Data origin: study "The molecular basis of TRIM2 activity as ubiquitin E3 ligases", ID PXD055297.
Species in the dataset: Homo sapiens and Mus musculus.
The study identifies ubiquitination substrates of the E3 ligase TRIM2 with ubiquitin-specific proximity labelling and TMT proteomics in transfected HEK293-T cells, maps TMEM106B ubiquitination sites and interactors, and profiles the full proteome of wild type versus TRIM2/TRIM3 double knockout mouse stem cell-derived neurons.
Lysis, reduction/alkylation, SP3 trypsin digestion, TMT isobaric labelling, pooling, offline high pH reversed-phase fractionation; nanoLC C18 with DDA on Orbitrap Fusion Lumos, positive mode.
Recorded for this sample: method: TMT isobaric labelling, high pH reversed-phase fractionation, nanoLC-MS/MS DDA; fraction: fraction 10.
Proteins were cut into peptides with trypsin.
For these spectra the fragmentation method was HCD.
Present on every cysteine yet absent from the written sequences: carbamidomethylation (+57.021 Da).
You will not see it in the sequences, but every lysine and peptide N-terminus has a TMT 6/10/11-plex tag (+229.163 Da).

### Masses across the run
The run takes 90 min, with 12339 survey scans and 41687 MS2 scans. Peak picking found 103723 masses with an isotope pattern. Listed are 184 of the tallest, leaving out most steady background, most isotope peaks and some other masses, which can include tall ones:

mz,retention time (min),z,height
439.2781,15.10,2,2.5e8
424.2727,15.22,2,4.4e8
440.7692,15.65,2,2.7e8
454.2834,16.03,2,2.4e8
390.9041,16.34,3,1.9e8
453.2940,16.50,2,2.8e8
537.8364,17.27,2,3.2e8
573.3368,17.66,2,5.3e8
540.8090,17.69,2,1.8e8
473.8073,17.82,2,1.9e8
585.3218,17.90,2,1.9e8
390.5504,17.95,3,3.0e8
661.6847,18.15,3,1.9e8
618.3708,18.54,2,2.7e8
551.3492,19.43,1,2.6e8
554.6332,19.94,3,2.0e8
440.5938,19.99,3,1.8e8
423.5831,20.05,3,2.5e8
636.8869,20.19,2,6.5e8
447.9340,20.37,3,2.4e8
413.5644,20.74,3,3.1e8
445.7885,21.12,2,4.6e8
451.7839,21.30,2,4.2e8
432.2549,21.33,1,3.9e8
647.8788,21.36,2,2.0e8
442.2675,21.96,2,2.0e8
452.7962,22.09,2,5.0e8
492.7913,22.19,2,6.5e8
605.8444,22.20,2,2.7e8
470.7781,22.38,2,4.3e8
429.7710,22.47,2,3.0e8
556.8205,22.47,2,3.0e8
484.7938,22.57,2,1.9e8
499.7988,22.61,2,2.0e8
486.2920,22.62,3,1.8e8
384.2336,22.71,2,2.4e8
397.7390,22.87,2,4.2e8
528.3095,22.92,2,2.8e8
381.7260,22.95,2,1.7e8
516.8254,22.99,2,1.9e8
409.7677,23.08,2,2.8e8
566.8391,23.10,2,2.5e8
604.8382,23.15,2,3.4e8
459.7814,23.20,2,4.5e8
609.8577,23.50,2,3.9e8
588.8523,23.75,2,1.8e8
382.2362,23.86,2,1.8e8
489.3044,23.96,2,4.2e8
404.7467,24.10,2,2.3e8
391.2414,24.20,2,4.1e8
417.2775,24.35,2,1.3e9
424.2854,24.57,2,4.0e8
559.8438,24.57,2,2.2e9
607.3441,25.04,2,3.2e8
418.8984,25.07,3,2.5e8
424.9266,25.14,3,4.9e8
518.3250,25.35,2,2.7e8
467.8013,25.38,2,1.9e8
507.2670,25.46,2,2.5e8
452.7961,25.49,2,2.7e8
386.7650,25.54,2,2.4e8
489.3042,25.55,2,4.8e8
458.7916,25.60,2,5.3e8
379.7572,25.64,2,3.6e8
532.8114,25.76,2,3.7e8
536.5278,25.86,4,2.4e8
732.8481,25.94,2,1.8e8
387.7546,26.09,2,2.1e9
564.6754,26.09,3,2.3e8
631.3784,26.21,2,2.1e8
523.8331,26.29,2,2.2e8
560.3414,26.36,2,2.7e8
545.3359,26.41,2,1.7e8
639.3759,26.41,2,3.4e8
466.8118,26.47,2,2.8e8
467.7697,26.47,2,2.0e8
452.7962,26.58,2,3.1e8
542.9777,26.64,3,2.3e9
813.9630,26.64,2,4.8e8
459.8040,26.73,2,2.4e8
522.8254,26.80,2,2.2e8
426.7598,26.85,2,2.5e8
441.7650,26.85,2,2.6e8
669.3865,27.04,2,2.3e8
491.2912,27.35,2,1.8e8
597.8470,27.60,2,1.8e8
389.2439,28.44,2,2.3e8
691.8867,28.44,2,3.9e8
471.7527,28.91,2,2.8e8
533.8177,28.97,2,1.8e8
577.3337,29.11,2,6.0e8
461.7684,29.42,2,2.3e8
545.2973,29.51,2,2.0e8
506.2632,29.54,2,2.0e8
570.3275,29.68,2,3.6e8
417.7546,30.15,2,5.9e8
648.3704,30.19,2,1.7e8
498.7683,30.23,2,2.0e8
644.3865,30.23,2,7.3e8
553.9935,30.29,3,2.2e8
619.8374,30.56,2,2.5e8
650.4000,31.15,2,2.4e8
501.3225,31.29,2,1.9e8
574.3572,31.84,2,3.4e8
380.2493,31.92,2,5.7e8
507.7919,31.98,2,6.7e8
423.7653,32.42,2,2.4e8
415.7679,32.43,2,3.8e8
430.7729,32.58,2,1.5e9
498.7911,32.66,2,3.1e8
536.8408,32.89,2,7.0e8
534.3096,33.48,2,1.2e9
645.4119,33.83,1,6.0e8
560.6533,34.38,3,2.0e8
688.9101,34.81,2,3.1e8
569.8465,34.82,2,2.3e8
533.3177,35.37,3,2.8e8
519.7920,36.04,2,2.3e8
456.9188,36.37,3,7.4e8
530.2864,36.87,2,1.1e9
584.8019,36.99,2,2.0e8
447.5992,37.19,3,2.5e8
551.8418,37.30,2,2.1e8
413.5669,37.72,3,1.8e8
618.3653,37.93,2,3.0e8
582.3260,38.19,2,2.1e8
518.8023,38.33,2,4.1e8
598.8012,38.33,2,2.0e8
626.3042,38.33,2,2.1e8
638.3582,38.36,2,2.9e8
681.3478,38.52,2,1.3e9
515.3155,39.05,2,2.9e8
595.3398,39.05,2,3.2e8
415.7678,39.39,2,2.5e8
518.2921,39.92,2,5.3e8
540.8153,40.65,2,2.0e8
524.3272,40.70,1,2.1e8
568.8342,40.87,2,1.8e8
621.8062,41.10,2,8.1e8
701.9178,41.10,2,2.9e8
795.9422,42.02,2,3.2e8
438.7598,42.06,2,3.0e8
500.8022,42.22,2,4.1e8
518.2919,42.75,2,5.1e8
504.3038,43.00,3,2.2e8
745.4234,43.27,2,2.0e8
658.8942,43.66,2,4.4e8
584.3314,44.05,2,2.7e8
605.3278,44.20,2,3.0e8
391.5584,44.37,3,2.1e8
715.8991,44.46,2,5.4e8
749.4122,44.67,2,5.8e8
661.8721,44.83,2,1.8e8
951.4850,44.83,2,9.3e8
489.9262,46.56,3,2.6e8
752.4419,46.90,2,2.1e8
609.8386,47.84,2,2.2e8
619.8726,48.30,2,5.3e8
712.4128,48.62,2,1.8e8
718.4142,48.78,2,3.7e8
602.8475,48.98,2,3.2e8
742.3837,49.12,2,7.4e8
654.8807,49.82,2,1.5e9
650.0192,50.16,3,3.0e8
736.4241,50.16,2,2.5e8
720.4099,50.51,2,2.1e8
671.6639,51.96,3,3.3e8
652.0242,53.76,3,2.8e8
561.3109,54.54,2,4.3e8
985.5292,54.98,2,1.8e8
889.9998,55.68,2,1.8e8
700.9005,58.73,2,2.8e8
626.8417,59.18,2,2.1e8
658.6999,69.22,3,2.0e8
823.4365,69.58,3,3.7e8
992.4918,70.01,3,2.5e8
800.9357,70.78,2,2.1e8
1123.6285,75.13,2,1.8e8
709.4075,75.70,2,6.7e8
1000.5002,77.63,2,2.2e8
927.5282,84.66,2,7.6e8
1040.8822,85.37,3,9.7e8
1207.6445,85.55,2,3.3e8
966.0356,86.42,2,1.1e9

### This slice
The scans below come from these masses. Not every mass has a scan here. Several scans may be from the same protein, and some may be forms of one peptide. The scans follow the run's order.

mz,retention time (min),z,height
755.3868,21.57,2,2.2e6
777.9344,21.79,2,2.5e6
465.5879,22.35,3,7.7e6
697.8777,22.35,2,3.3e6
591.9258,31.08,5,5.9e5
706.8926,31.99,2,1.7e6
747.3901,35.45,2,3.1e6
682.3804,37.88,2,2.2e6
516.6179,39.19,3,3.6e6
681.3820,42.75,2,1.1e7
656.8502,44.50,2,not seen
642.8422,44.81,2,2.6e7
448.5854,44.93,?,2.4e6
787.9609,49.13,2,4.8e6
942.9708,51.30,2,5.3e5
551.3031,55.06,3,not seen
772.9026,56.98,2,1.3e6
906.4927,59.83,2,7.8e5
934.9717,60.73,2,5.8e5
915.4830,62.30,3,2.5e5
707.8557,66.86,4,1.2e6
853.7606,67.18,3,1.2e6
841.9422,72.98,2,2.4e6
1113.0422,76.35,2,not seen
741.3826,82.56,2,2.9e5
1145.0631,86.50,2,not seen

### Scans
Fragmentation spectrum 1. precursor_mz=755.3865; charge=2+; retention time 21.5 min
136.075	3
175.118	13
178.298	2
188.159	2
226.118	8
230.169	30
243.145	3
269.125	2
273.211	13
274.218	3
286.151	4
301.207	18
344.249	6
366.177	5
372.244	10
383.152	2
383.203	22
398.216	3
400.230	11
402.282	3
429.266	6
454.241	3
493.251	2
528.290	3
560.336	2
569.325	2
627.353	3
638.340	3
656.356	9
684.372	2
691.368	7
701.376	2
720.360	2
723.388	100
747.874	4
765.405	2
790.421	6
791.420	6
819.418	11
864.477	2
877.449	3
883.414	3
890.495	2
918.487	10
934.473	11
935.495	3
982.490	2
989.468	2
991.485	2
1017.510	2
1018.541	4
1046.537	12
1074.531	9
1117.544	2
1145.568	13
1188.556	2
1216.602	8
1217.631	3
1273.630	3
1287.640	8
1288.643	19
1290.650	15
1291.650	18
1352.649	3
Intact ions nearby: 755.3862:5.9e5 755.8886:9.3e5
What it could be:
* AAGM(ox)GSYVQPQR [high, 99%]
From: Zinc finger protein 593 (Znf593, Q9DB42)
Matched peaks: 136.075 = immonium Y, 175.118 = y1, 230.169 = tag ion, 273.211 = a1, 286.151 = y2-NH3, 301.207 = b1, 344.249 = a2, 372.244 = b2, 383.203 = y3-NH3, 400.230 = y3, 429.266 = b3, 528.290 = y4, 569.325 = b5-CH4SO, 627.353 = y5, 656.356 = b6-CH4SO, 720.360 = b6, 723.388 = prec-CH4SO++, 790.421 = y6, 819.418 = b7-CH4SO, 877.449 = y7, 883.414 = b7, 918.487 = b8-CH4SO, 934.473 = y8, 982.490 = b8, 1017.510 = y9-CH4SO, 1074.531 = y10-CH4SO, 1145.568 = y11-CH4SO

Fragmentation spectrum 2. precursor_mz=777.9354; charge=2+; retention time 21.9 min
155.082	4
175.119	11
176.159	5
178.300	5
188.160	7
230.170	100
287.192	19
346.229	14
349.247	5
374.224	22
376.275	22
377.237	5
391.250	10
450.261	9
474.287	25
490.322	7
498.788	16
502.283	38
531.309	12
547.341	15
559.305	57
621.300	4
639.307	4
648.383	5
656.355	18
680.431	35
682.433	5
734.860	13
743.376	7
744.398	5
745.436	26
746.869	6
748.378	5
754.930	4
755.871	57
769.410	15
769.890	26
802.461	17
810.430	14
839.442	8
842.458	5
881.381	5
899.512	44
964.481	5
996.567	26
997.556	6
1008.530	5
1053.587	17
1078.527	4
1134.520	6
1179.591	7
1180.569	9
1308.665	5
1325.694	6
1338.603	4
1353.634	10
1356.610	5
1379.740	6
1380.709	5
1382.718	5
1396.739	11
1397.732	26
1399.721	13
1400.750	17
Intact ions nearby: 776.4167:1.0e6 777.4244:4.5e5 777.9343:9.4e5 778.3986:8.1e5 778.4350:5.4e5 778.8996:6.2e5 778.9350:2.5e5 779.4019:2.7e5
What it could be:
* GSQGPPGPTGNK [high, 99%]
From: Collectin-12 (Colec12, Q8K4Q8)
Matched peaks: 155.082 = int. GP, 230.170 = tag ion, 287.192 = b1, 346.229 = a2, 374.224 = b2, 376.275 = y1, 450.261 = y7++, 474.287 = a3, 490.322 = y2, 498.788 = y8++, 502.283 = b3, 531.309 = a4, 547.341 = y3, 559.305 = b4, 648.383 = y4, 656.355 = b5, 745.436 = y5, 802.461 = y6, 810.430 = b7, 899.512 = y7, 996.567 = y8, 1008.530 = b9, 1053.587 = y9, 1179.591 = b11

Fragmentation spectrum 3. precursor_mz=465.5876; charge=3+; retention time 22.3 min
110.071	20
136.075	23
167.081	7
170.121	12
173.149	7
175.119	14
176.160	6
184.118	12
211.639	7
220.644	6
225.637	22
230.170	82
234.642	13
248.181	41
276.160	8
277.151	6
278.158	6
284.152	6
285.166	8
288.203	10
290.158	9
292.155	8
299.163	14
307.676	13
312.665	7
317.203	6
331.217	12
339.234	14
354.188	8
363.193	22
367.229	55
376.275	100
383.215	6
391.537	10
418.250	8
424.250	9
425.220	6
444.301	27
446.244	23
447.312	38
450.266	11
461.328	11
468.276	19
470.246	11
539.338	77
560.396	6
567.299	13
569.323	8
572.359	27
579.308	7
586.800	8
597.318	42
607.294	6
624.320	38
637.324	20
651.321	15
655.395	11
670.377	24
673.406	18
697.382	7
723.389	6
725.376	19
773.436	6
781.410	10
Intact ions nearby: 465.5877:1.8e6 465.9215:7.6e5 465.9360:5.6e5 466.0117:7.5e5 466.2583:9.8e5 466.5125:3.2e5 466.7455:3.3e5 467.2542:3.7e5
What it could be:
* HTEQMYK [high, 98%]
From: Actin-related protein 2/3 complex subunit 4 (Arpc4, P59999)
Matched peaks: 110.071 = immonium H, 136.075 = immonium Y, 184.118 = b1++, 225.637 = b2-H2O++, 230.170 = tag ion, 234.642 = b2++, 290.158 = b3-H2O++, 299.163 = b3++, 339.234 = a1, 354.188 = b4-H2O++, 363.193 = b4++, 367.229 = b1, 376.275 = y1, 450.266 = b2-H2O, 468.276 = b2, 539.338 = y2, 569.323 = a3, 579.308 = b3-H2O, 597.318 = b3, 670.377 = y3, 697.382 = a4, 725.376 = b4, 781.410 = y4-NH3

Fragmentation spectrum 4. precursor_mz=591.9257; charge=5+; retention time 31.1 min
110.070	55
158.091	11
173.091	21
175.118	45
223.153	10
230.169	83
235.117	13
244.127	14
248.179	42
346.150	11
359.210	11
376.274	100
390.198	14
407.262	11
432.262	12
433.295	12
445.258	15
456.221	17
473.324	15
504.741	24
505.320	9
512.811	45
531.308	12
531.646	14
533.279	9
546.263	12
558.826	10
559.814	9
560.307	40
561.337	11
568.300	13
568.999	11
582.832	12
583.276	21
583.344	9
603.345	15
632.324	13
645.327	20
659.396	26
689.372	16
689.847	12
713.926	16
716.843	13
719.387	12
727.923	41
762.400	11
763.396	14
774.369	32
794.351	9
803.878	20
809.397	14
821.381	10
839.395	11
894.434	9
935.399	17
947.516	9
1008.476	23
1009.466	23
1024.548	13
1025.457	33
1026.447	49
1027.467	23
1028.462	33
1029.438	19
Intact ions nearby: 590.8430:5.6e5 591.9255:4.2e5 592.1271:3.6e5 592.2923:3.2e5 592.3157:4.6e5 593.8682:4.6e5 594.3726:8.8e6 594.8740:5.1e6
What it could be:
* EPKPNPPVHHIIEPHEVEQNR at M+1 [high, 99%]
From: E3 ubiquitin-protein ligase SHPRH (Shprh, Q7TPQ3)
Matched peaks: 110.070 = immonium H, 158.091 = y1-NH3, 175.118 = y1, 230.169 = tag ion, 359.210 = b1, 407.262 = b3++, 456.221 = y7++, 504.741 = y8++, 512.811 = b5++, 531.308 = b10+++, 531.646 = b10+++ 13C, 546.263 = y4, 561.337 = b6++, 568.999 = b11+++, 645.327 = y5, 659.396 = b8++, 727.923 = b9++, 774.369 = y6, 1008.476 = y8

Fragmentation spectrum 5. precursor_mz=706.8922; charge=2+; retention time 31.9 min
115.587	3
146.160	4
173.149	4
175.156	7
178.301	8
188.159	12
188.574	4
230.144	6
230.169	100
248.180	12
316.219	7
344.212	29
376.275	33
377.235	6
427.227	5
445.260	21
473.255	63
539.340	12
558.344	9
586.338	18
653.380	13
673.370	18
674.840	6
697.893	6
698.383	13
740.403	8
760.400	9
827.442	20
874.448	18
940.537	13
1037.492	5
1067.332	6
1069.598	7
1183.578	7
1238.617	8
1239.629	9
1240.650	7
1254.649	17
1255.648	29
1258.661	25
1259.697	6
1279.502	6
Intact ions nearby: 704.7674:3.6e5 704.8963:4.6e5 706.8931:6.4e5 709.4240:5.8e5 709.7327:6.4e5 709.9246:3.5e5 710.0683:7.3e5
What it could be:
* NEISSNYK [high, 99%]
From: E3 ubiquitin-protein ligase SHPRH (Shprh, Q7TPQ3)
Matched peaks: 230.169 = tag ion, 316.219 = a1, 344.212 = b1, 376.275 = y1, 445.260 = a2, 473.255 = b2, 539.340 = y2, 558.344 = a3, 586.338 = b3, 653.380 = y3, 673.370 = b4, 697.893 = prec-H2O++, 698.383 = prec-NH3++, 740.403 = y4, 760.400 = b5, 827.442 = y5, 874.448 = b6, 940.537 = y6

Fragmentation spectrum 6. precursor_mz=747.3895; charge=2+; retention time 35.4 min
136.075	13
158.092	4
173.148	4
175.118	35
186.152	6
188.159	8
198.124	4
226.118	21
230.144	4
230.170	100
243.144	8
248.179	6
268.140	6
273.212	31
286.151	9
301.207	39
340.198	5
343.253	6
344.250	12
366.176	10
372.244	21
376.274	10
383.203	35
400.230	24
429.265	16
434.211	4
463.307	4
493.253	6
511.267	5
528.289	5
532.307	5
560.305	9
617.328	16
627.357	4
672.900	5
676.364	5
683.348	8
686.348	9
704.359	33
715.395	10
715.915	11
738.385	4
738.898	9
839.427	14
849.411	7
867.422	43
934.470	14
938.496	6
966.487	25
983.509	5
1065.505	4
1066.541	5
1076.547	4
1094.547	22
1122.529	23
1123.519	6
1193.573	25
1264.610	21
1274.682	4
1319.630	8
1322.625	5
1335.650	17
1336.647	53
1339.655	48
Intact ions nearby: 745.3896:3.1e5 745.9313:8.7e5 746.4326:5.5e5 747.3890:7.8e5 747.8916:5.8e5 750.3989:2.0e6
Relative to scan 1, this peptide measures about 15.99 Da lighter. Recurring here: scan 1's b1, b2, b3, y1, y3, y4, y5 and y8. Shifted by that mass: that scan's b6 to 704.359, b7 to 867.422, b8 to 966.487.
What it could be:
* AAGMGSYVQPQR [high, 99%]
From: Zinc finger protein 593 (Znf593, Q9DB42)
Matched peaks: 136.075 = immonium Y, 158.092 = y1-NH3, 175.118 = y1, 198.124 = int. QP-CO, 226.118 = int. QP, 230.170 = tag ion, 273.212 = a1, 286.151 = y2-NH3, 301.207 = b1, 344.250 = a2, 372.244 = b2, 383.203 = y3-NH3, 400.230 = y3, 429.265 = b3, 511.267 = y4-NH3, 528.289 = y4, 532.307 = a4, 560.305 = b4, 617.328 = b5, 627.357 = y5, 676.364 = a6, 686.348 = b6-H2O, 704.359 = b6, 738.385 = prec-H2O++, 839.427 = a7, 849.411 = b7-H2O, 867.422 = b7, 934.470 = y8, 938.496 = a8, 966.487 = b8, 1065.505 = y9, 1076.547 = b9-H2O, 1094.547 = b9, 1122.529 = y10, 1193.573 = y11

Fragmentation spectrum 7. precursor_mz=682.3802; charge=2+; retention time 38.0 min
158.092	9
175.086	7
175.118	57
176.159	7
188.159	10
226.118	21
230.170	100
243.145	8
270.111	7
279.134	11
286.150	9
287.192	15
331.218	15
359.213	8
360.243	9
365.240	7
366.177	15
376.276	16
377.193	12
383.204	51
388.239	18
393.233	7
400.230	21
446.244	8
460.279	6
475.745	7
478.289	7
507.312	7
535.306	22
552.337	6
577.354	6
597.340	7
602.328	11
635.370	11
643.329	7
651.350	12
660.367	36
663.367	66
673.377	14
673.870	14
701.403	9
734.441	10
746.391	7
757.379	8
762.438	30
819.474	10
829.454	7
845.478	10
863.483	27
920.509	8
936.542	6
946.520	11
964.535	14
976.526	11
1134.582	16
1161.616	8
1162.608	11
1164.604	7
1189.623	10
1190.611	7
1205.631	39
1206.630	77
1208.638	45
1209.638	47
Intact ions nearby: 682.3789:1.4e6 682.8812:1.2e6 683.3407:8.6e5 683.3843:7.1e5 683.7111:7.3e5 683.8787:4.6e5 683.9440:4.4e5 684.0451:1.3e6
What it could be:
* GTFQVTTPQR [high, 99%]
From: Delta(14)-sterol reductase LBR (Lbr, Q3U9G9)
Matched peaks: 158.092 = y1-NH3, 175.118 = y1, 226.118 = int. PQ, 230.170 = tag ion, 286.150 = y2-NH3, 287.192 = b1, 360.243 = a2, 383.204 = y3-NH3, 388.239 = b2, 400.230 = y3, 507.312 = a3, 535.306 = b3, 602.328 = y5, 635.370 = a4, 663.367 = b4, 673.377 = prec-H2O++, 673.870 = prec-NH3++, 701.403 = y6, 734.441 = a5, 762.438 = b5, 829.454 = y7, 845.478 = b6-H2O, 863.483 = b6, 936.542 = a7, 946.520 = b7-H2O, 964.535 = b7, 976.526 = y8

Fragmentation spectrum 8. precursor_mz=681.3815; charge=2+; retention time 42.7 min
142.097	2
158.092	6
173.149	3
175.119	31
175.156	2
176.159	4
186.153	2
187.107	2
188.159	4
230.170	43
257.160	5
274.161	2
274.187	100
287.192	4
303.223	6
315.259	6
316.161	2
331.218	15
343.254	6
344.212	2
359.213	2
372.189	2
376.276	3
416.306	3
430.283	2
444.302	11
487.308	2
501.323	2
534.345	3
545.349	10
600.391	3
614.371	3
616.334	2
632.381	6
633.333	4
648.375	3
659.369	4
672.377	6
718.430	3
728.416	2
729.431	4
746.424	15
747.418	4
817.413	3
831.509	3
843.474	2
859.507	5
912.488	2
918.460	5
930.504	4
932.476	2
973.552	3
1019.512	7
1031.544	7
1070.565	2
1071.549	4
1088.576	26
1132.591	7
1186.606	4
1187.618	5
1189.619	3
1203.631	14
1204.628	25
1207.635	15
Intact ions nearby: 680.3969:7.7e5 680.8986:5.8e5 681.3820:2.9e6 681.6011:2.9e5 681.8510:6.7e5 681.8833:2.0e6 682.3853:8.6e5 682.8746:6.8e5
What it could be:
* TLTSNLNDVR [high, 99%]
From: Collectin-12 (Colec12, Q8K4Q8)
Matched peaks: 158.092 = y1-NH3, 175.119 = y1, 230.170 = tag ion, 257.160 = y2-NH3, 274.187 = y2, 303.223 = a1, 331.218 = b1, 372.189 = y3-NH3, 416.306 = a2, 444.302 = b2, 545.349 = b3, 614.371 = b4-H2O, 616.334 = y5, 632.381 = b4, 672.377 = prec-H2O++, 718.430 = a5, 728.416 = b5-H2O, 746.424 = b5, 817.413 = y7, 831.509 = a6, 859.507 = b6, 918.460 = y8, 973.552 = b7, 1031.544 = y9, 1070.565 = b8-H2O, 1071.549 = b8-NH3, 1088.576 = b8

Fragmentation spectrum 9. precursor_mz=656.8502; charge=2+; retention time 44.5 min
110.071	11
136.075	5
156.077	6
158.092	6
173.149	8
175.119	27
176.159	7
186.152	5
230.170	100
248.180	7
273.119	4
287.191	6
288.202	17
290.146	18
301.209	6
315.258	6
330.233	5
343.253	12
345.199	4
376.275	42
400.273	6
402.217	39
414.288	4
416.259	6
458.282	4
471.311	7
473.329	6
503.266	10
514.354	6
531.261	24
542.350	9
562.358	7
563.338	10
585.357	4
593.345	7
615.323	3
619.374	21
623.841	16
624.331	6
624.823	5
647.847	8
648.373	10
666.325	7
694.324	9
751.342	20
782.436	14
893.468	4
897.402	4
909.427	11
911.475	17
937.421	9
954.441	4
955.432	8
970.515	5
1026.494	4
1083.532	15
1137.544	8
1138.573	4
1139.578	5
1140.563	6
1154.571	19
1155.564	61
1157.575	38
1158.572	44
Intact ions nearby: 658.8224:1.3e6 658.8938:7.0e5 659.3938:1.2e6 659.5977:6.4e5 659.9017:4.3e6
What it could be:
* GDEYGWK [high, 99%]
From: Transmembrane 9 superfamily member 3 (Tm9sf3, Q9ET30)
Matched peaks: 136.075 = immonium Y, 230.170 = tag ion, 287.191 = b1, 376.275 = y1, 402.217 = b2, 503.266 = a3, 531.261 = b3, 562.358 = y2, 619.374 = y3, 647.847 = prec-H2O++, 666.325 = a4, 694.324 = b4, 751.342 = b5, 782.436 = y4, 893.468 = y5-H2O, 909.427 = a6, 911.475 = y5, 937.421 = b6, 1026.494 = y6

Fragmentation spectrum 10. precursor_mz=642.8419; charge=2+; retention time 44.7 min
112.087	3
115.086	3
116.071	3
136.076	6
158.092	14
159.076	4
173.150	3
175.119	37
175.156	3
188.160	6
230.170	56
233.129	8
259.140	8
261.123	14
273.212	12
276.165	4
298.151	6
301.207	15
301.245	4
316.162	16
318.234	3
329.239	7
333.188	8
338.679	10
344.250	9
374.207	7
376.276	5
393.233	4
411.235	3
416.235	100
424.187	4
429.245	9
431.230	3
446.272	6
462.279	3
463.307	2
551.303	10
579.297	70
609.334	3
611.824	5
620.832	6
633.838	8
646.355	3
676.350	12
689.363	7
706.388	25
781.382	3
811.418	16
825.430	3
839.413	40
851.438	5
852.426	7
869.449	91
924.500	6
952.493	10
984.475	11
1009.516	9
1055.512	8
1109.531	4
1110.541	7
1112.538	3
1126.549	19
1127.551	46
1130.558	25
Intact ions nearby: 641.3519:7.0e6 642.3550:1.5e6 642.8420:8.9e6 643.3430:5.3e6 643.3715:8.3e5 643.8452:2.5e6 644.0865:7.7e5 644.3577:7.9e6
What it could be:
* ADYPYLGTR [high, 99%]
From: Transferrin receptor protein 1 (Tfrc, Q62351)
Matched peaks: 112.087 = immonium R-NH3, 136.076 = immonium Y, 158.092 = y1-NH3, 159.076 = int. GT, 175.119 = y1, 230.170 = tag ion, 233.129 = int. YP-CO, 259.140 = y2-NH3, 261.123 = int. YP, 273.212 = a1, 276.165 = y2, 301.207 = b1, 316.162 = y3-NH3, 333.188 = y3, 374.207 = int. PYL, 416.235 = b2, 424.187 = int. YPY, 429.245 = y4-NH3, 431.230 = int. PYLG, 446.272 = y4, 551.303 = a3, 579.297 = b3, 609.334 = y5, 633.838 = prec-H2O++, 676.350 = b4, 689.363 = y6-NH3, 706.388 = y6, 811.418 = a5, 839.413 = b5, 851.438 = y7-H2O, 852.426 = y7-NH3, 869.449 = y7, 924.500 = a6, 952.493 = b6, 984.475 = y8, 1009.516 = b7

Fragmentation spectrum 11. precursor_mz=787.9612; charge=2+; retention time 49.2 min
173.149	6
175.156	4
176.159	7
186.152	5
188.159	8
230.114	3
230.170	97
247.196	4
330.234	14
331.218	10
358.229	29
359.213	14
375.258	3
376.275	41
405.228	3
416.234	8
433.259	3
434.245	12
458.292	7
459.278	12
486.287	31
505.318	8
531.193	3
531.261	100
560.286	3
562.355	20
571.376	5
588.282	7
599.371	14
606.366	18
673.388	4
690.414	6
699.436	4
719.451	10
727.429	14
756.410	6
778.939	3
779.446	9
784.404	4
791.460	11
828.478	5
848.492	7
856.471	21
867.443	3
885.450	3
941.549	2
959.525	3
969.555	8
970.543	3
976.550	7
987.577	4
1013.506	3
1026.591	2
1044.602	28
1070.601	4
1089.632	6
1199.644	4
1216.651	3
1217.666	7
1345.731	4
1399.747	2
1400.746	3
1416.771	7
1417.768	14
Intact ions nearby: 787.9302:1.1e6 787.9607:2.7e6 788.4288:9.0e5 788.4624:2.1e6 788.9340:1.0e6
What it could be:
* QQLQEITEK [high, 99%]
From: Collectin-12 (Colec12, Q8K4Q8)
Matched peaks: 230.170 = tag ion, 330.234 = a1, 358.229 = b1, 376.275 = y1, 416.234 = y5-NH3++, 458.292 = a2, 486.287 = b2, 505.318 = y2, 571.376 = a3, 599.371 = b3, 606.366 = y3, 699.436 = a4, 719.451 = y4, 727.429 = b4, 779.446 = prec-NH3++, 828.478 = a5, 848.492 = y5, 856.471 = b5, 959.525 = y6-NH3, 969.555 = b6, 976.550 = y6, 1070.601 = b7, 1089.632 = y7, 1199.644 = b8

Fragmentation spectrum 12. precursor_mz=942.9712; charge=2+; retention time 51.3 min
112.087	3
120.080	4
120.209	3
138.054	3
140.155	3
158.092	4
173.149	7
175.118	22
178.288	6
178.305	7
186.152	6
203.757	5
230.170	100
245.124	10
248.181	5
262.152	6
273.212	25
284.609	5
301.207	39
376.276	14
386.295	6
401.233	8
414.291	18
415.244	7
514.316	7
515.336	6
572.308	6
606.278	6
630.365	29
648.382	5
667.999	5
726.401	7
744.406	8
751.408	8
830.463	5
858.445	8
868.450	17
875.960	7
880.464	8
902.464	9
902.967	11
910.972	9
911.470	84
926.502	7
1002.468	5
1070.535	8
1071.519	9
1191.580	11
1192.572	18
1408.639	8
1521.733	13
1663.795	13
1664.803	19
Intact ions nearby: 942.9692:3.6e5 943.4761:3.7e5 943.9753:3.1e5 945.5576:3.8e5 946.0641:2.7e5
What it could be:
* ALTDNNM(ox)EFTQISR [high, 99%]
From: E3 ubiquitin-protein ligase SHPRH (Shprh, Q7TPQ3)
Matched peaks: 112.087 = immonium R-NH3, 120.080 = immonium F, 158.092 = y1-NH3, 175.118 = y1, 230.170 = tag ion, 245.124 = y2-NH3, 262.152 = y2, 273.212 = a1, 301.207 = b1, 386.295 = a2, 414.291 = b2, 515.336 = b3, 630.365 = b4, 726.401 = b5-H2O, 744.406 = b5, 751.408 = y6, 858.445 = b6, 910.972 = prec-CH4SO++, 1070.535 = b8-CH4SO, 1191.580 = y10-CH4SO

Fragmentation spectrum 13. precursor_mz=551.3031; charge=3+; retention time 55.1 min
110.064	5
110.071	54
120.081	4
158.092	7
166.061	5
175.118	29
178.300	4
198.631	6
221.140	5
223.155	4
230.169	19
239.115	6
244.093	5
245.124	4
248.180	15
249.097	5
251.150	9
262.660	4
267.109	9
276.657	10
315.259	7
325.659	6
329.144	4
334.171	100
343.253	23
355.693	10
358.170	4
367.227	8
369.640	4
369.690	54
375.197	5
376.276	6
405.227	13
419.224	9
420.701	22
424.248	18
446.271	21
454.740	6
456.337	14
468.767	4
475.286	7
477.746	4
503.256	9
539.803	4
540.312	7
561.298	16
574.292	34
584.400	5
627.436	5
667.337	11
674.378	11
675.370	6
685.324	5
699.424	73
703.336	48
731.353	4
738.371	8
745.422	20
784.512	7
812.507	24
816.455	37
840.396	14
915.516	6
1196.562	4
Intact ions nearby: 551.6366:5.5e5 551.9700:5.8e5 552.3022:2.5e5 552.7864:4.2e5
What it could be:
* LLQDLHEAQAER [high, 99%]
From: Bromodomain-containing protein 9 (Brd9, Q3UQU0)
Matched peaks: 110.071 = immonium H, 158.092 = y1-NH3, 175.118 = y1, 223.155 = int. LH-CO, 230.169 = tag ion, 239.115 = int. HE-CO, 244.093 = int. QD, 249.097 = int. HE-H2O, 251.150 = int. LH, 267.109 = int. HE, 315.259 = a1, 329.144 = int. EAQ, 343.253 = b1, 358.170 = y3-NH3, 375.197 = y3, 420.701 = y7++, 456.337 = b2, 475.286 = b6++, 503.256 = y4, 539.803 = b7++, 574.292 = y5, 584.400 = b3, 685.324 = y6-H2O, 699.424 = b4, 703.336 = y6, 784.512 = a5, 812.507 = b5, 840.396 = y7, 1196.562 = y10

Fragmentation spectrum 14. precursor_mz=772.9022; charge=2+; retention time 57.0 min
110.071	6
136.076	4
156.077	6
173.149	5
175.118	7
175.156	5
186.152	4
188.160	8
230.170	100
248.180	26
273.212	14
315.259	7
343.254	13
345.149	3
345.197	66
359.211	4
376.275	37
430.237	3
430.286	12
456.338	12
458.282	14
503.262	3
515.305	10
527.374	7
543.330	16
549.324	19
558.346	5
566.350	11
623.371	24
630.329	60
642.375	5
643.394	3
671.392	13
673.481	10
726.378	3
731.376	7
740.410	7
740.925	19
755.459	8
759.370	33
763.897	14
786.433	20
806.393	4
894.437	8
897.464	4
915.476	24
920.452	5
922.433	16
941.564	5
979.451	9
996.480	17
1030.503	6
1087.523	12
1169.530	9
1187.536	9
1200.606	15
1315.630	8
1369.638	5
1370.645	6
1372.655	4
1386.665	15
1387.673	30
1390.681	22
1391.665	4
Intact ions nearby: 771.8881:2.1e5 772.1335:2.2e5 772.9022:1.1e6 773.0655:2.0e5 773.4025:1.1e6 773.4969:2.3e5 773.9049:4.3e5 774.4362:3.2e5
What it could be:
* DLGDEYGW(kyn)K [fairly high, 90%]
From: Transmembrane 9 superfamily member 3 (Tm9sf3, Q9ET30)
Matched peaks: 136.076 = immonium Y, 230.170 = tag ion, 345.197 = b1, 376.275 = y1, 430.286 = a2, 458.282 = b2, 515.305 = b3, 549.324 = y2-NH3, 566.350 = y2, 623.371 = y3, 630.329 = b4, 731.376 = a5, 759.370 = b5, 763.897 = prec-H2O++, 786.433 = y4, 894.437 = a6, 897.464 = y5-H2O, 915.476 = y5, 922.433 = b6, 979.451 = b7, 1030.503 = y6, 1087.523 = y7, 1169.530 = b8, 1200.606 = y8

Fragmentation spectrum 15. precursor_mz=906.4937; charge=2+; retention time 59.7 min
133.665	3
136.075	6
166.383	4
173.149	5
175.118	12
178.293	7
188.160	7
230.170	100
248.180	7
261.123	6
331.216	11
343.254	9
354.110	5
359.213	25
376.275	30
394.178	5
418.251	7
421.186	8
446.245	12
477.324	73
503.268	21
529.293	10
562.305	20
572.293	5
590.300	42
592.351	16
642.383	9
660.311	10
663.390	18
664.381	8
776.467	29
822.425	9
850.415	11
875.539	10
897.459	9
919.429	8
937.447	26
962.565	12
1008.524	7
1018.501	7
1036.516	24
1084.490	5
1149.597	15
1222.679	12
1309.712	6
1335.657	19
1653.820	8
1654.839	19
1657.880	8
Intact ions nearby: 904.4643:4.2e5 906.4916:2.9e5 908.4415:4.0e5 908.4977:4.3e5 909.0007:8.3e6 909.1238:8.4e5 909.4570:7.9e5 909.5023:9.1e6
What it could be:
* ESGSPYSVLADTK [high, 99%]
From: Zinc finger protein 652 (Znf652, Q5DU09)
Matched peaks: 136.075 = immonium Y, 230.170 = tag ion, 261.123 = int. PY, 331.216 = a1, 359.213 = b1, 376.275 = y1, 418.251 = a2, 446.245 = b2, 477.324 = y2, 503.268 = b3, 562.305 = a4, 572.293 = b4-H2O, 590.300 = b4, 592.351 = y3, 663.390 = y4, 776.467 = y5, 822.425 = a6, 850.415 = b6, 875.539 = y6, 919.429 = b7-H2O, 937.447 = b7, 962.565 = y7, 1008.524 = a8, 1018.501 = b8-H2O, 1036.516 = b8, 1149.597 = b9, 1222.679 = y9, 1309.712 = y10, 1335.657 = b11

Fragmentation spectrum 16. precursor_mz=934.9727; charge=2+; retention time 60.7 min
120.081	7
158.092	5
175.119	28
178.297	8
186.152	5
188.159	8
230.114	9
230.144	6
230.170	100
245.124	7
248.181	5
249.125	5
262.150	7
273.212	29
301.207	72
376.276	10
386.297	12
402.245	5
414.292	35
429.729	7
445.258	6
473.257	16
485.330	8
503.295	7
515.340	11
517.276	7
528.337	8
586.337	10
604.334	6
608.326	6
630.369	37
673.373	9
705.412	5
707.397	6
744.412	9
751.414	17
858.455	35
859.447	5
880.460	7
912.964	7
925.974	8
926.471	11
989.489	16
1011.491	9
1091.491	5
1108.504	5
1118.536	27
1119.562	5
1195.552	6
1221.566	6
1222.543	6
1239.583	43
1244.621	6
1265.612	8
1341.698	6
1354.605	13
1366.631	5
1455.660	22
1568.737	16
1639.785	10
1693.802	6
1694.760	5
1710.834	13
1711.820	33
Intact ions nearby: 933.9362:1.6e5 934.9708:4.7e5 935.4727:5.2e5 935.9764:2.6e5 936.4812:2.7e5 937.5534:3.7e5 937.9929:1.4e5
Relative to scan 12, this peptide measures about 16.00 Da lighter. Shared peaks include that scan's b2, b3, b4, b5, b6, y1, y2 and y6.
What it could be:
* ALTDNNMEFTQISR [high, 99%]
From: E3 ubiquitin-protein ligase SHPRH (Shprh, Q7TPQ3)
Matched peaks: 120.081 = immonium F, 158.092 = y1-NH3, 175.119 = y1, 230.114 = int. TQ, 230.170 = tag ion, 245.124 = y2-NH3, 249.125 = int. FT, 262.150 = y2, 273.212 = a1, 301.207 = b1, 386.297 = a2, 414.292 = b2, 503.295 = y4, 515.340 = b3, 586.337 = y5-H2O, 604.334 = y5, 630.369 = b4, 744.412 = b5, 751.414 = y6, 858.455 = b6, 880.460 = y7, 925.974 = prec-H2O++, 926.471 = prec-NH3++, 989.489 = b7, 1011.491 = y8, 1108.504 = y9-NH3, 1118.536 = b8, 1221.566 = y10-H2O, 1222.543 = y10-NH3, 1239.583 = y10, 1265.612 = b9, 1354.605 = y11, 1366.631 = b10, 1455.660 = y12, 1568.737 = y13

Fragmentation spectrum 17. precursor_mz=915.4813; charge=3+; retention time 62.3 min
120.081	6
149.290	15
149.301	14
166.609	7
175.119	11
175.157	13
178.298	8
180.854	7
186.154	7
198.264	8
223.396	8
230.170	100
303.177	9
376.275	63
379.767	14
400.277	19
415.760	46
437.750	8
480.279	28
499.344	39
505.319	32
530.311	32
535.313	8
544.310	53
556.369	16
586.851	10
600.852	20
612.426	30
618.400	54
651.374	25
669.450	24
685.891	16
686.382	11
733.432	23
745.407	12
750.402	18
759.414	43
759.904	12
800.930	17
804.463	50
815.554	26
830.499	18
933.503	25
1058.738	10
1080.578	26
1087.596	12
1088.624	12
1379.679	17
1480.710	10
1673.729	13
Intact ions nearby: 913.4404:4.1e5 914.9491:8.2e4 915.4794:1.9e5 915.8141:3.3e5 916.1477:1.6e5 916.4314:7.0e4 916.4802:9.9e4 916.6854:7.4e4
What it could be:
* QKDEQLTSEM(ox)FEADLEK [high, 99%]
From: G kinase-anchoring protein 1 (Gkap1, Q9JMB0)
Matched peaks: 120.081 = immonium F, 230.170 = tag ion, 376.275 = y1, 415.760 = b3++, 480.279 = b4++, 505.319 = y2, 535.313 = b5-H2O++, 544.310 = b5++, 600.852 = b6++, 618.400 = y3, 651.374 = b7++, 685.891 = b8-H2O++, 686.382 = b8-NH3++, 733.432 = y4, 750.402 = b9-H2O++, 759.414 = b9++, 804.463 = y5, 830.499 = b3, 933.503 = y6, 1080.578 = y7, 1087.596 = b5, 1379.679 = y10-CH4SO

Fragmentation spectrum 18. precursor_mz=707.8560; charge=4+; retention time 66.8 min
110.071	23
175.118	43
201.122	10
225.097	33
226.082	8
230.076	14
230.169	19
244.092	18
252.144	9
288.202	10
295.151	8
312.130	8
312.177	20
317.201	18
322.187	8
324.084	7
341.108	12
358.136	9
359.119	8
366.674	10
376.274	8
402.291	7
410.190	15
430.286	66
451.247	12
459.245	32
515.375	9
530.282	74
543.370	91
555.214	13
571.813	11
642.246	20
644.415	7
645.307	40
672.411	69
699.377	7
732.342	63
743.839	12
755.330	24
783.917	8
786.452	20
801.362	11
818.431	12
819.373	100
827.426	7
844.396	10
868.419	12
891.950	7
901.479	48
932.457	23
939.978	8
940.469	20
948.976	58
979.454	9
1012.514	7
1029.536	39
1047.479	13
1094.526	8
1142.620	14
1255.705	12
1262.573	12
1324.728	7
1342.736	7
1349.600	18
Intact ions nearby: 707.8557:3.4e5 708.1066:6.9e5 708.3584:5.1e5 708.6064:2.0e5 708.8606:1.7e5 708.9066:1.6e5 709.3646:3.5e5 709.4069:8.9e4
What it could be:
* SLLENDQLLSHSSQDLSSDAFHR [high, 99%]
From: Tuftelin-interacting protein 11 (Tfip11, Q9ERA6)
Matched peaks: 110.071 = immonium H, 175.118 = y1, 201.122 = int. LS, 225.097 = int. SH, 226.082 = int. EN-H2O, 230.076 = int. ND, 230.169 = tag ion, 244.092 = int. EN, 295.151 = y2-NH3, 312.130 = int. SHS, 312.177 = y2, 317.201 = b1, 341.108 = int. END-H2O, 358.136 = int. NDQ, 359.119 = int. END, 366.674 = y6++, 402.291 = a2, 410.190 = y7++, 430.286 = b2, 459.245 = y3, 515.375 = a3, 530.282 = y4, 543.370 = b3, 644.415 = a4, 645.307 = y5, 672.411 = b4, 732.342 = y6, 743.839 = y13++, 783.917 = b12++, 786.452 = b5, 801.362 = y7-H2O, 818.431 = b13-H2O++, 819.373 = y7, 827.426 = b13++, 901.479 = b6, 932.457 = y8, 939.978 = b15-H2O++, 940.469 = b15-NH3++, 948.976 = b15++, 1012.514 = b7-NH3, 1029.536 = b7, 1047.479 = y9, 1142.620 = b8, 1255.705 = b9, 1262.573 = y11, 1324.728 = b10-H2O, 1342.736 = b10, 1349.600 = y12

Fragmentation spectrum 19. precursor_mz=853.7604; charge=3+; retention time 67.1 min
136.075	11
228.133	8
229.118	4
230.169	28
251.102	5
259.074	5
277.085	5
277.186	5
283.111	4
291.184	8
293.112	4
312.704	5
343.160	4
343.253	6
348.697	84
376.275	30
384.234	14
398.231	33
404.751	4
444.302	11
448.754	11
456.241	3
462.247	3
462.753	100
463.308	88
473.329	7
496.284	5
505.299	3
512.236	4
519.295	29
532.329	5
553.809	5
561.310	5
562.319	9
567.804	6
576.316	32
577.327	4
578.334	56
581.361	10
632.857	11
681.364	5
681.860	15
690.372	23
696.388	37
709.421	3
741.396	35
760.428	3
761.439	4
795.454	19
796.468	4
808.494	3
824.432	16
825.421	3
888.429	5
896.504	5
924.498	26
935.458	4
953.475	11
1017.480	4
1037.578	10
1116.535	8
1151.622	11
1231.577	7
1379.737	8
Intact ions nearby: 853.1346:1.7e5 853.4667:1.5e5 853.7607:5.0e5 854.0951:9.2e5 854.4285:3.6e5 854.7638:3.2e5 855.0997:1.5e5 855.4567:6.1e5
What it could be:
* LTHDVELNLDYEM(ox)YN(deam)SK [high, 99%]
From: Transferrin receptor protein 1 (Tfrc, Q62351)
Matched peaks: 136.075 = immonium Y, 228.133 = int. LN, 229.118 = int. VE, 230.169 = tag ion, 259.074 = int. EM(ox)-H2O, 277.085 = int. EM(ox), 291.184 = b3++, 293.112 = int. YE, 343.160 = int. NLD, 343.253 = b1, 348.697 = b4++, 376.275 = y1, 398.231 = b5++, 444.302 = b2, 462.753 = b6++, 463.308 = y2, 519.295 = b7++, 561.310 = y3-NH3, 567.804 = b8-NH3++, 576.316 = b8++, 578.334 = y3, 581.361 = b3, 632.857 = b9++, 681.364 = b10-H2O++, 681.860 = b10-NH3++, 690.372 = b10++, 696.388 = b4, 741.396 = y4, 795.454 = b5, 824.432 = y5-CH4SO, 888.429 = y5, 896.504 = a6, 924.498 = b6, 953.475 = y6-CH4SO, 1017.480 = y6, 1037.578 = b7, 1116.535 = y7-CH4SO, 1151.622 = b8, 1379.737 = b10

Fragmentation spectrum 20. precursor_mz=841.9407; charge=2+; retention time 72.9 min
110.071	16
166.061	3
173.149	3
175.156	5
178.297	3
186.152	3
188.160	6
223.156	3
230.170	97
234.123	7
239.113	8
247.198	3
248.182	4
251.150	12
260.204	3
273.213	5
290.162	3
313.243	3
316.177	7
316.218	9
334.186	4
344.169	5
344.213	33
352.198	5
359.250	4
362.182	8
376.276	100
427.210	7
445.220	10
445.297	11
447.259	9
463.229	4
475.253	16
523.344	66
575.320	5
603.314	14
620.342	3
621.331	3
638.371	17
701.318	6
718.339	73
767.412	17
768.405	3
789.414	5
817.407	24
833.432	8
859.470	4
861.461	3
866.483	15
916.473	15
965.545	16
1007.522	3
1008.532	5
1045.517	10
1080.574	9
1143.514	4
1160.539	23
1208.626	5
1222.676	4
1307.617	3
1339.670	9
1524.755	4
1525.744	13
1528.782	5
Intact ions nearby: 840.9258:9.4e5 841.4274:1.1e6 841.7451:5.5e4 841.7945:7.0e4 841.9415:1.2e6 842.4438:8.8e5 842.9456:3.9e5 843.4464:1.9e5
What it could be:
* NMQDVVEDFK [high, 99%]
From: Keratin, type II cytoskeletal 7 (Krt7, Q9DCV7) (or a close relative)
Matched peaks: 230.170 = tag ion, 316.218 = a1, 344.213 = b1, 359.250 = y1-NH3, 376.276 = y1, 447.259 = a2, 475.253 = b2, 523.344 = y2, 575.320 = a3, 603.314 = b3, 638.371 = y3, 701.318 = b4-NH3, 718.339 = b4, 767.412 = y4, 789.414 = a5, 817.407 = b5, 833.432 = prec-NH3++, 866.483 = y5, 916.473 = b6, 965.545 = y6, 1045.517 = b7, 1080.574 = y7, 1143.514 = b8-NH3, 1160.539 = b8, 1208.626 = y8, 1307.617 = b9, 1339.670 = y9

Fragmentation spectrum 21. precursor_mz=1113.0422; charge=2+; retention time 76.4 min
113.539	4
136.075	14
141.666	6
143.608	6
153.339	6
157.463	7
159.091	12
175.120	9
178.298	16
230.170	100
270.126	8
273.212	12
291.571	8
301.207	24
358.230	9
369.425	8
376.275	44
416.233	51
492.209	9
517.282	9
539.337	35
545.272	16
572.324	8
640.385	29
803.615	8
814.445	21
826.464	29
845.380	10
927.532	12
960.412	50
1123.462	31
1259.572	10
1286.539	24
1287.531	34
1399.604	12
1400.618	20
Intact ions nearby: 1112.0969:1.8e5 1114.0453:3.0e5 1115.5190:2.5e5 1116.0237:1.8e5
What it could be:
* ADENGEDYYLWTYK [high, 99%]
From: Transmembrane 9 superfamily member 3 (Tm9sf3, Q9ET30)
Matched peaks: 136.075 = immonium Y, 159.091 = immonium W, 230.170 = tag ion, 273.212 = a1, 301.207 = b1, 376.275 = y1, 416.233 = b2, 517.282 = a3, 539.337 = y2, 545.272 = b3, 640.385 = y3, 826.464 = y4, 845.380 = b6, 960.412 = b7, 1123.462 = b8, 1286.539 = b9, 1287.531 = b9 13C

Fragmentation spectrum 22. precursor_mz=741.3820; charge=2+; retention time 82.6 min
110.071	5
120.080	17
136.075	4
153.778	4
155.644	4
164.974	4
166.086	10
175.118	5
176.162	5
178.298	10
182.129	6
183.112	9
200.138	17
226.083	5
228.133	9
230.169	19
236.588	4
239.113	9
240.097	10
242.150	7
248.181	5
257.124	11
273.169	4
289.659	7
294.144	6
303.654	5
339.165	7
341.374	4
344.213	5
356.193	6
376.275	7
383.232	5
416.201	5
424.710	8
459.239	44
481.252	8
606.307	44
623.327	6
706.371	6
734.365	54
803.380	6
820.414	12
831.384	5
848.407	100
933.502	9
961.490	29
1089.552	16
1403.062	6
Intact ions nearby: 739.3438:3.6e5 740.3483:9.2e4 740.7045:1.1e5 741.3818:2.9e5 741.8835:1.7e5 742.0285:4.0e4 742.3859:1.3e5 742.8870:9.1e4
What it could be:
* NDFQNLQQVF [high, 99%]
From: Collectin-12 (Colec12, Q8K4Q8)
Matched peaks: 120.080 = immonium F, 166.086 = y1, 200.138 = int. NL-CO, 228.133 = int. NL, 230.169 = tag ion, 242.150 = int. LQ, 257.124 = int. QQ, 344.213 = b1, 356.193 = int. QNL, 459.239 = b2, 606.307 = b3, 706.371 = a4, 734.365 = b4, 820.414 = a5, 831.384 = b5-NH3, 848.407 = b5, 933.502 = a6, 961.490 = b6, 1089.552 = b7

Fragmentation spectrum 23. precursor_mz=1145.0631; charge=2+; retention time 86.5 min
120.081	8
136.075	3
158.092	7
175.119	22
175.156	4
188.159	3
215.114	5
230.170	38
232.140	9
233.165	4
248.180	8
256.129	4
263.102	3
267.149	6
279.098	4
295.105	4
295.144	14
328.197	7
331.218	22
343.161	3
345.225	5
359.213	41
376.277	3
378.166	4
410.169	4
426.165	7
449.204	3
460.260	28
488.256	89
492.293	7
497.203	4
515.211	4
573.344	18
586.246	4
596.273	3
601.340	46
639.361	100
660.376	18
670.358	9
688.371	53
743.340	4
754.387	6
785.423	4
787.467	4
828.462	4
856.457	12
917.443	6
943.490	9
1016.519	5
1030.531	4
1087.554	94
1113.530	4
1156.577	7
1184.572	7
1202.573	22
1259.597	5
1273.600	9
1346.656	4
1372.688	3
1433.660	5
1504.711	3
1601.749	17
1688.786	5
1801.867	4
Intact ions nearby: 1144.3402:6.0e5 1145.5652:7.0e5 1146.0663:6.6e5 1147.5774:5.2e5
What it could be:
* EELSPASSGN(deam)AVYDFFIGR [fairly high, 95%]
From: Delta(14)-sterol reductase LBR (Lbr, Q3U9G9)
Matched peaks: 120.081 = immonium F, 136.075 = immonium Y, 158.092 = y1-NH3, 175.119 = y1, 215.114 = y2-NH3, 230.170 = tag ion, 232.140 = y2, 256.129 = int. SPA, 263.102 = int. DF, 267.149 = int. FF-CO, 279.098 = int. YD, 295.144 = int. FF, 328.197 = y3-NH3, 331.218 = a1, 343.161 = int. SPAS, 345.225 = y3, 359.213 = b1, 378.166 = int. VYD, 410.169 = int. DFF, 426.165 = int. YDF, 449.204 = int. N(deam)AVY, 460.260 = a2, 488.256 = b2, 492.293 = y4, 515.211 = int. PASSGN(deam), 573.344 = a3, 601.340 = b3, 639.361 = y5, 660.376 = a4, 670.358 = b4-H2O, 688.371 = b4, 754.387 = y6, 785.423 = b5, 828.462 = a6, 856.457 = b6, 917.443 = y7, 943.490 = b7, 1016.519 = y8, 1030.531 = b8, 1087.554 = b9, 1184.572 = b10-H2O, 1202.573 = b10, 1259.597 = y11, 1273.600 = b11, 1346.656 = y12, 1372.688 = b12, 1433.660 = y13, 1504.711 = y14, 1601.749 = y15, 1688.786 = y16, 1801.867 = y17

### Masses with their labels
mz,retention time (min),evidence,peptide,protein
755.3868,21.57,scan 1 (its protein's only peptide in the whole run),AAGM(ox)GSYVQPQR,Znf593 (rests on one peptide)
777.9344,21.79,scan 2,GSQGPPGPTGNK,Colec12
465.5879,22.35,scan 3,HTEQMYK,Arpc4
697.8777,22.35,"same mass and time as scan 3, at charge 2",HTEQMYK,Arpc4
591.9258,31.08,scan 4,EPKPNPPVHHIIEPHEVEQNR at M+1,Shprh
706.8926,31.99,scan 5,NEISSNYK,Shprh
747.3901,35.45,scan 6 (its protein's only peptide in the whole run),AAGMGSYVQPQR,Znf593 (rests on one peptide)
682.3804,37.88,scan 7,GTFQVTTPQR,Lbr
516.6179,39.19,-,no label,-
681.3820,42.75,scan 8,TLTSNLNDVR,Colec12
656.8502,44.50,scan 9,GDEYGWK,Tm9sf3
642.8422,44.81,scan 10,ADYPYLGTR,Tfrc
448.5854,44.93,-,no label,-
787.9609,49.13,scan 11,QQLQEITEK,Colec12
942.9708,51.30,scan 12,ALTDNNM(ox)EFTQISR,Shprh
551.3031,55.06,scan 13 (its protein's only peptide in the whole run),LLQDLHEAQAER,Brd9 (rests on one peptide)
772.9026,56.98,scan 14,DLGDEYGW(kyn)K,Tm9sf3
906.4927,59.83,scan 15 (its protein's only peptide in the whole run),ESGSPYSVLADTK,Znf652 (rests on one peptide)
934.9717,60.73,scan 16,ALTDNNMEFTQISR,Shprh
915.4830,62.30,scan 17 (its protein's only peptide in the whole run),QKDEQLTSEM(ox)FEADLEK,Gkap1 (rests on one peptide)
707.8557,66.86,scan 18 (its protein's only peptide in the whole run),SLLENDQLLSHSSQDLSSDAFHR,Tfip11 (rests on one peptide)
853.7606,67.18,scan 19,LTHDVELNLDYEM(ox)YN(deam)SK,Tfrc
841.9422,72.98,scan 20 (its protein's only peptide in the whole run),NMQDVVEDFK,Krt7 (or a close relative) (rests on one peptide)
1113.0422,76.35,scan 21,ADENGEDYYLWTYK,Tm9sf3
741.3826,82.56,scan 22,NDFQNLQQVF,Colec12
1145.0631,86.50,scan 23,EELSPASSGN(deam)AVYDFFIGR,Lbr

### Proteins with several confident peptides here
- Scans 2, 8, 11 and 22: 4 peptides of Collectin-12 (Colec12, Q8K4Q8). These scans cover residues 120-128, 239-248, 359-368 and 455-466 of its 742 residues.
- Scans 4, 5, 12 and 16: 3 peptides of E3 ubiquitin-protein ligase SHPRH (Shprh, Q7TPQ3). These scans cover residues 1155-1162, 1360-1380 and 1538-1551 of its 1674 residues.
- Scans 7 and 23: 2 peptides of Delta(14)-sterol reductase LBR (Lbr, Q3U9G9). These scans cover residues 206-215 and 365-383 of its 626 residues.
- Scans 9, 14 and 21: 3 peptides of Transmembrane 9 superfamily member 3 (Tm9sf3, Q9ET30). These scans cover residues 144-157 and 265-273 of its 587 residues.
- Scans 10 and 19: 2 peptides of Transferrin receptor protein 1 (Tfrc, Q62351). These scans cover residues 564-572 and 604-620 of its 763 residues.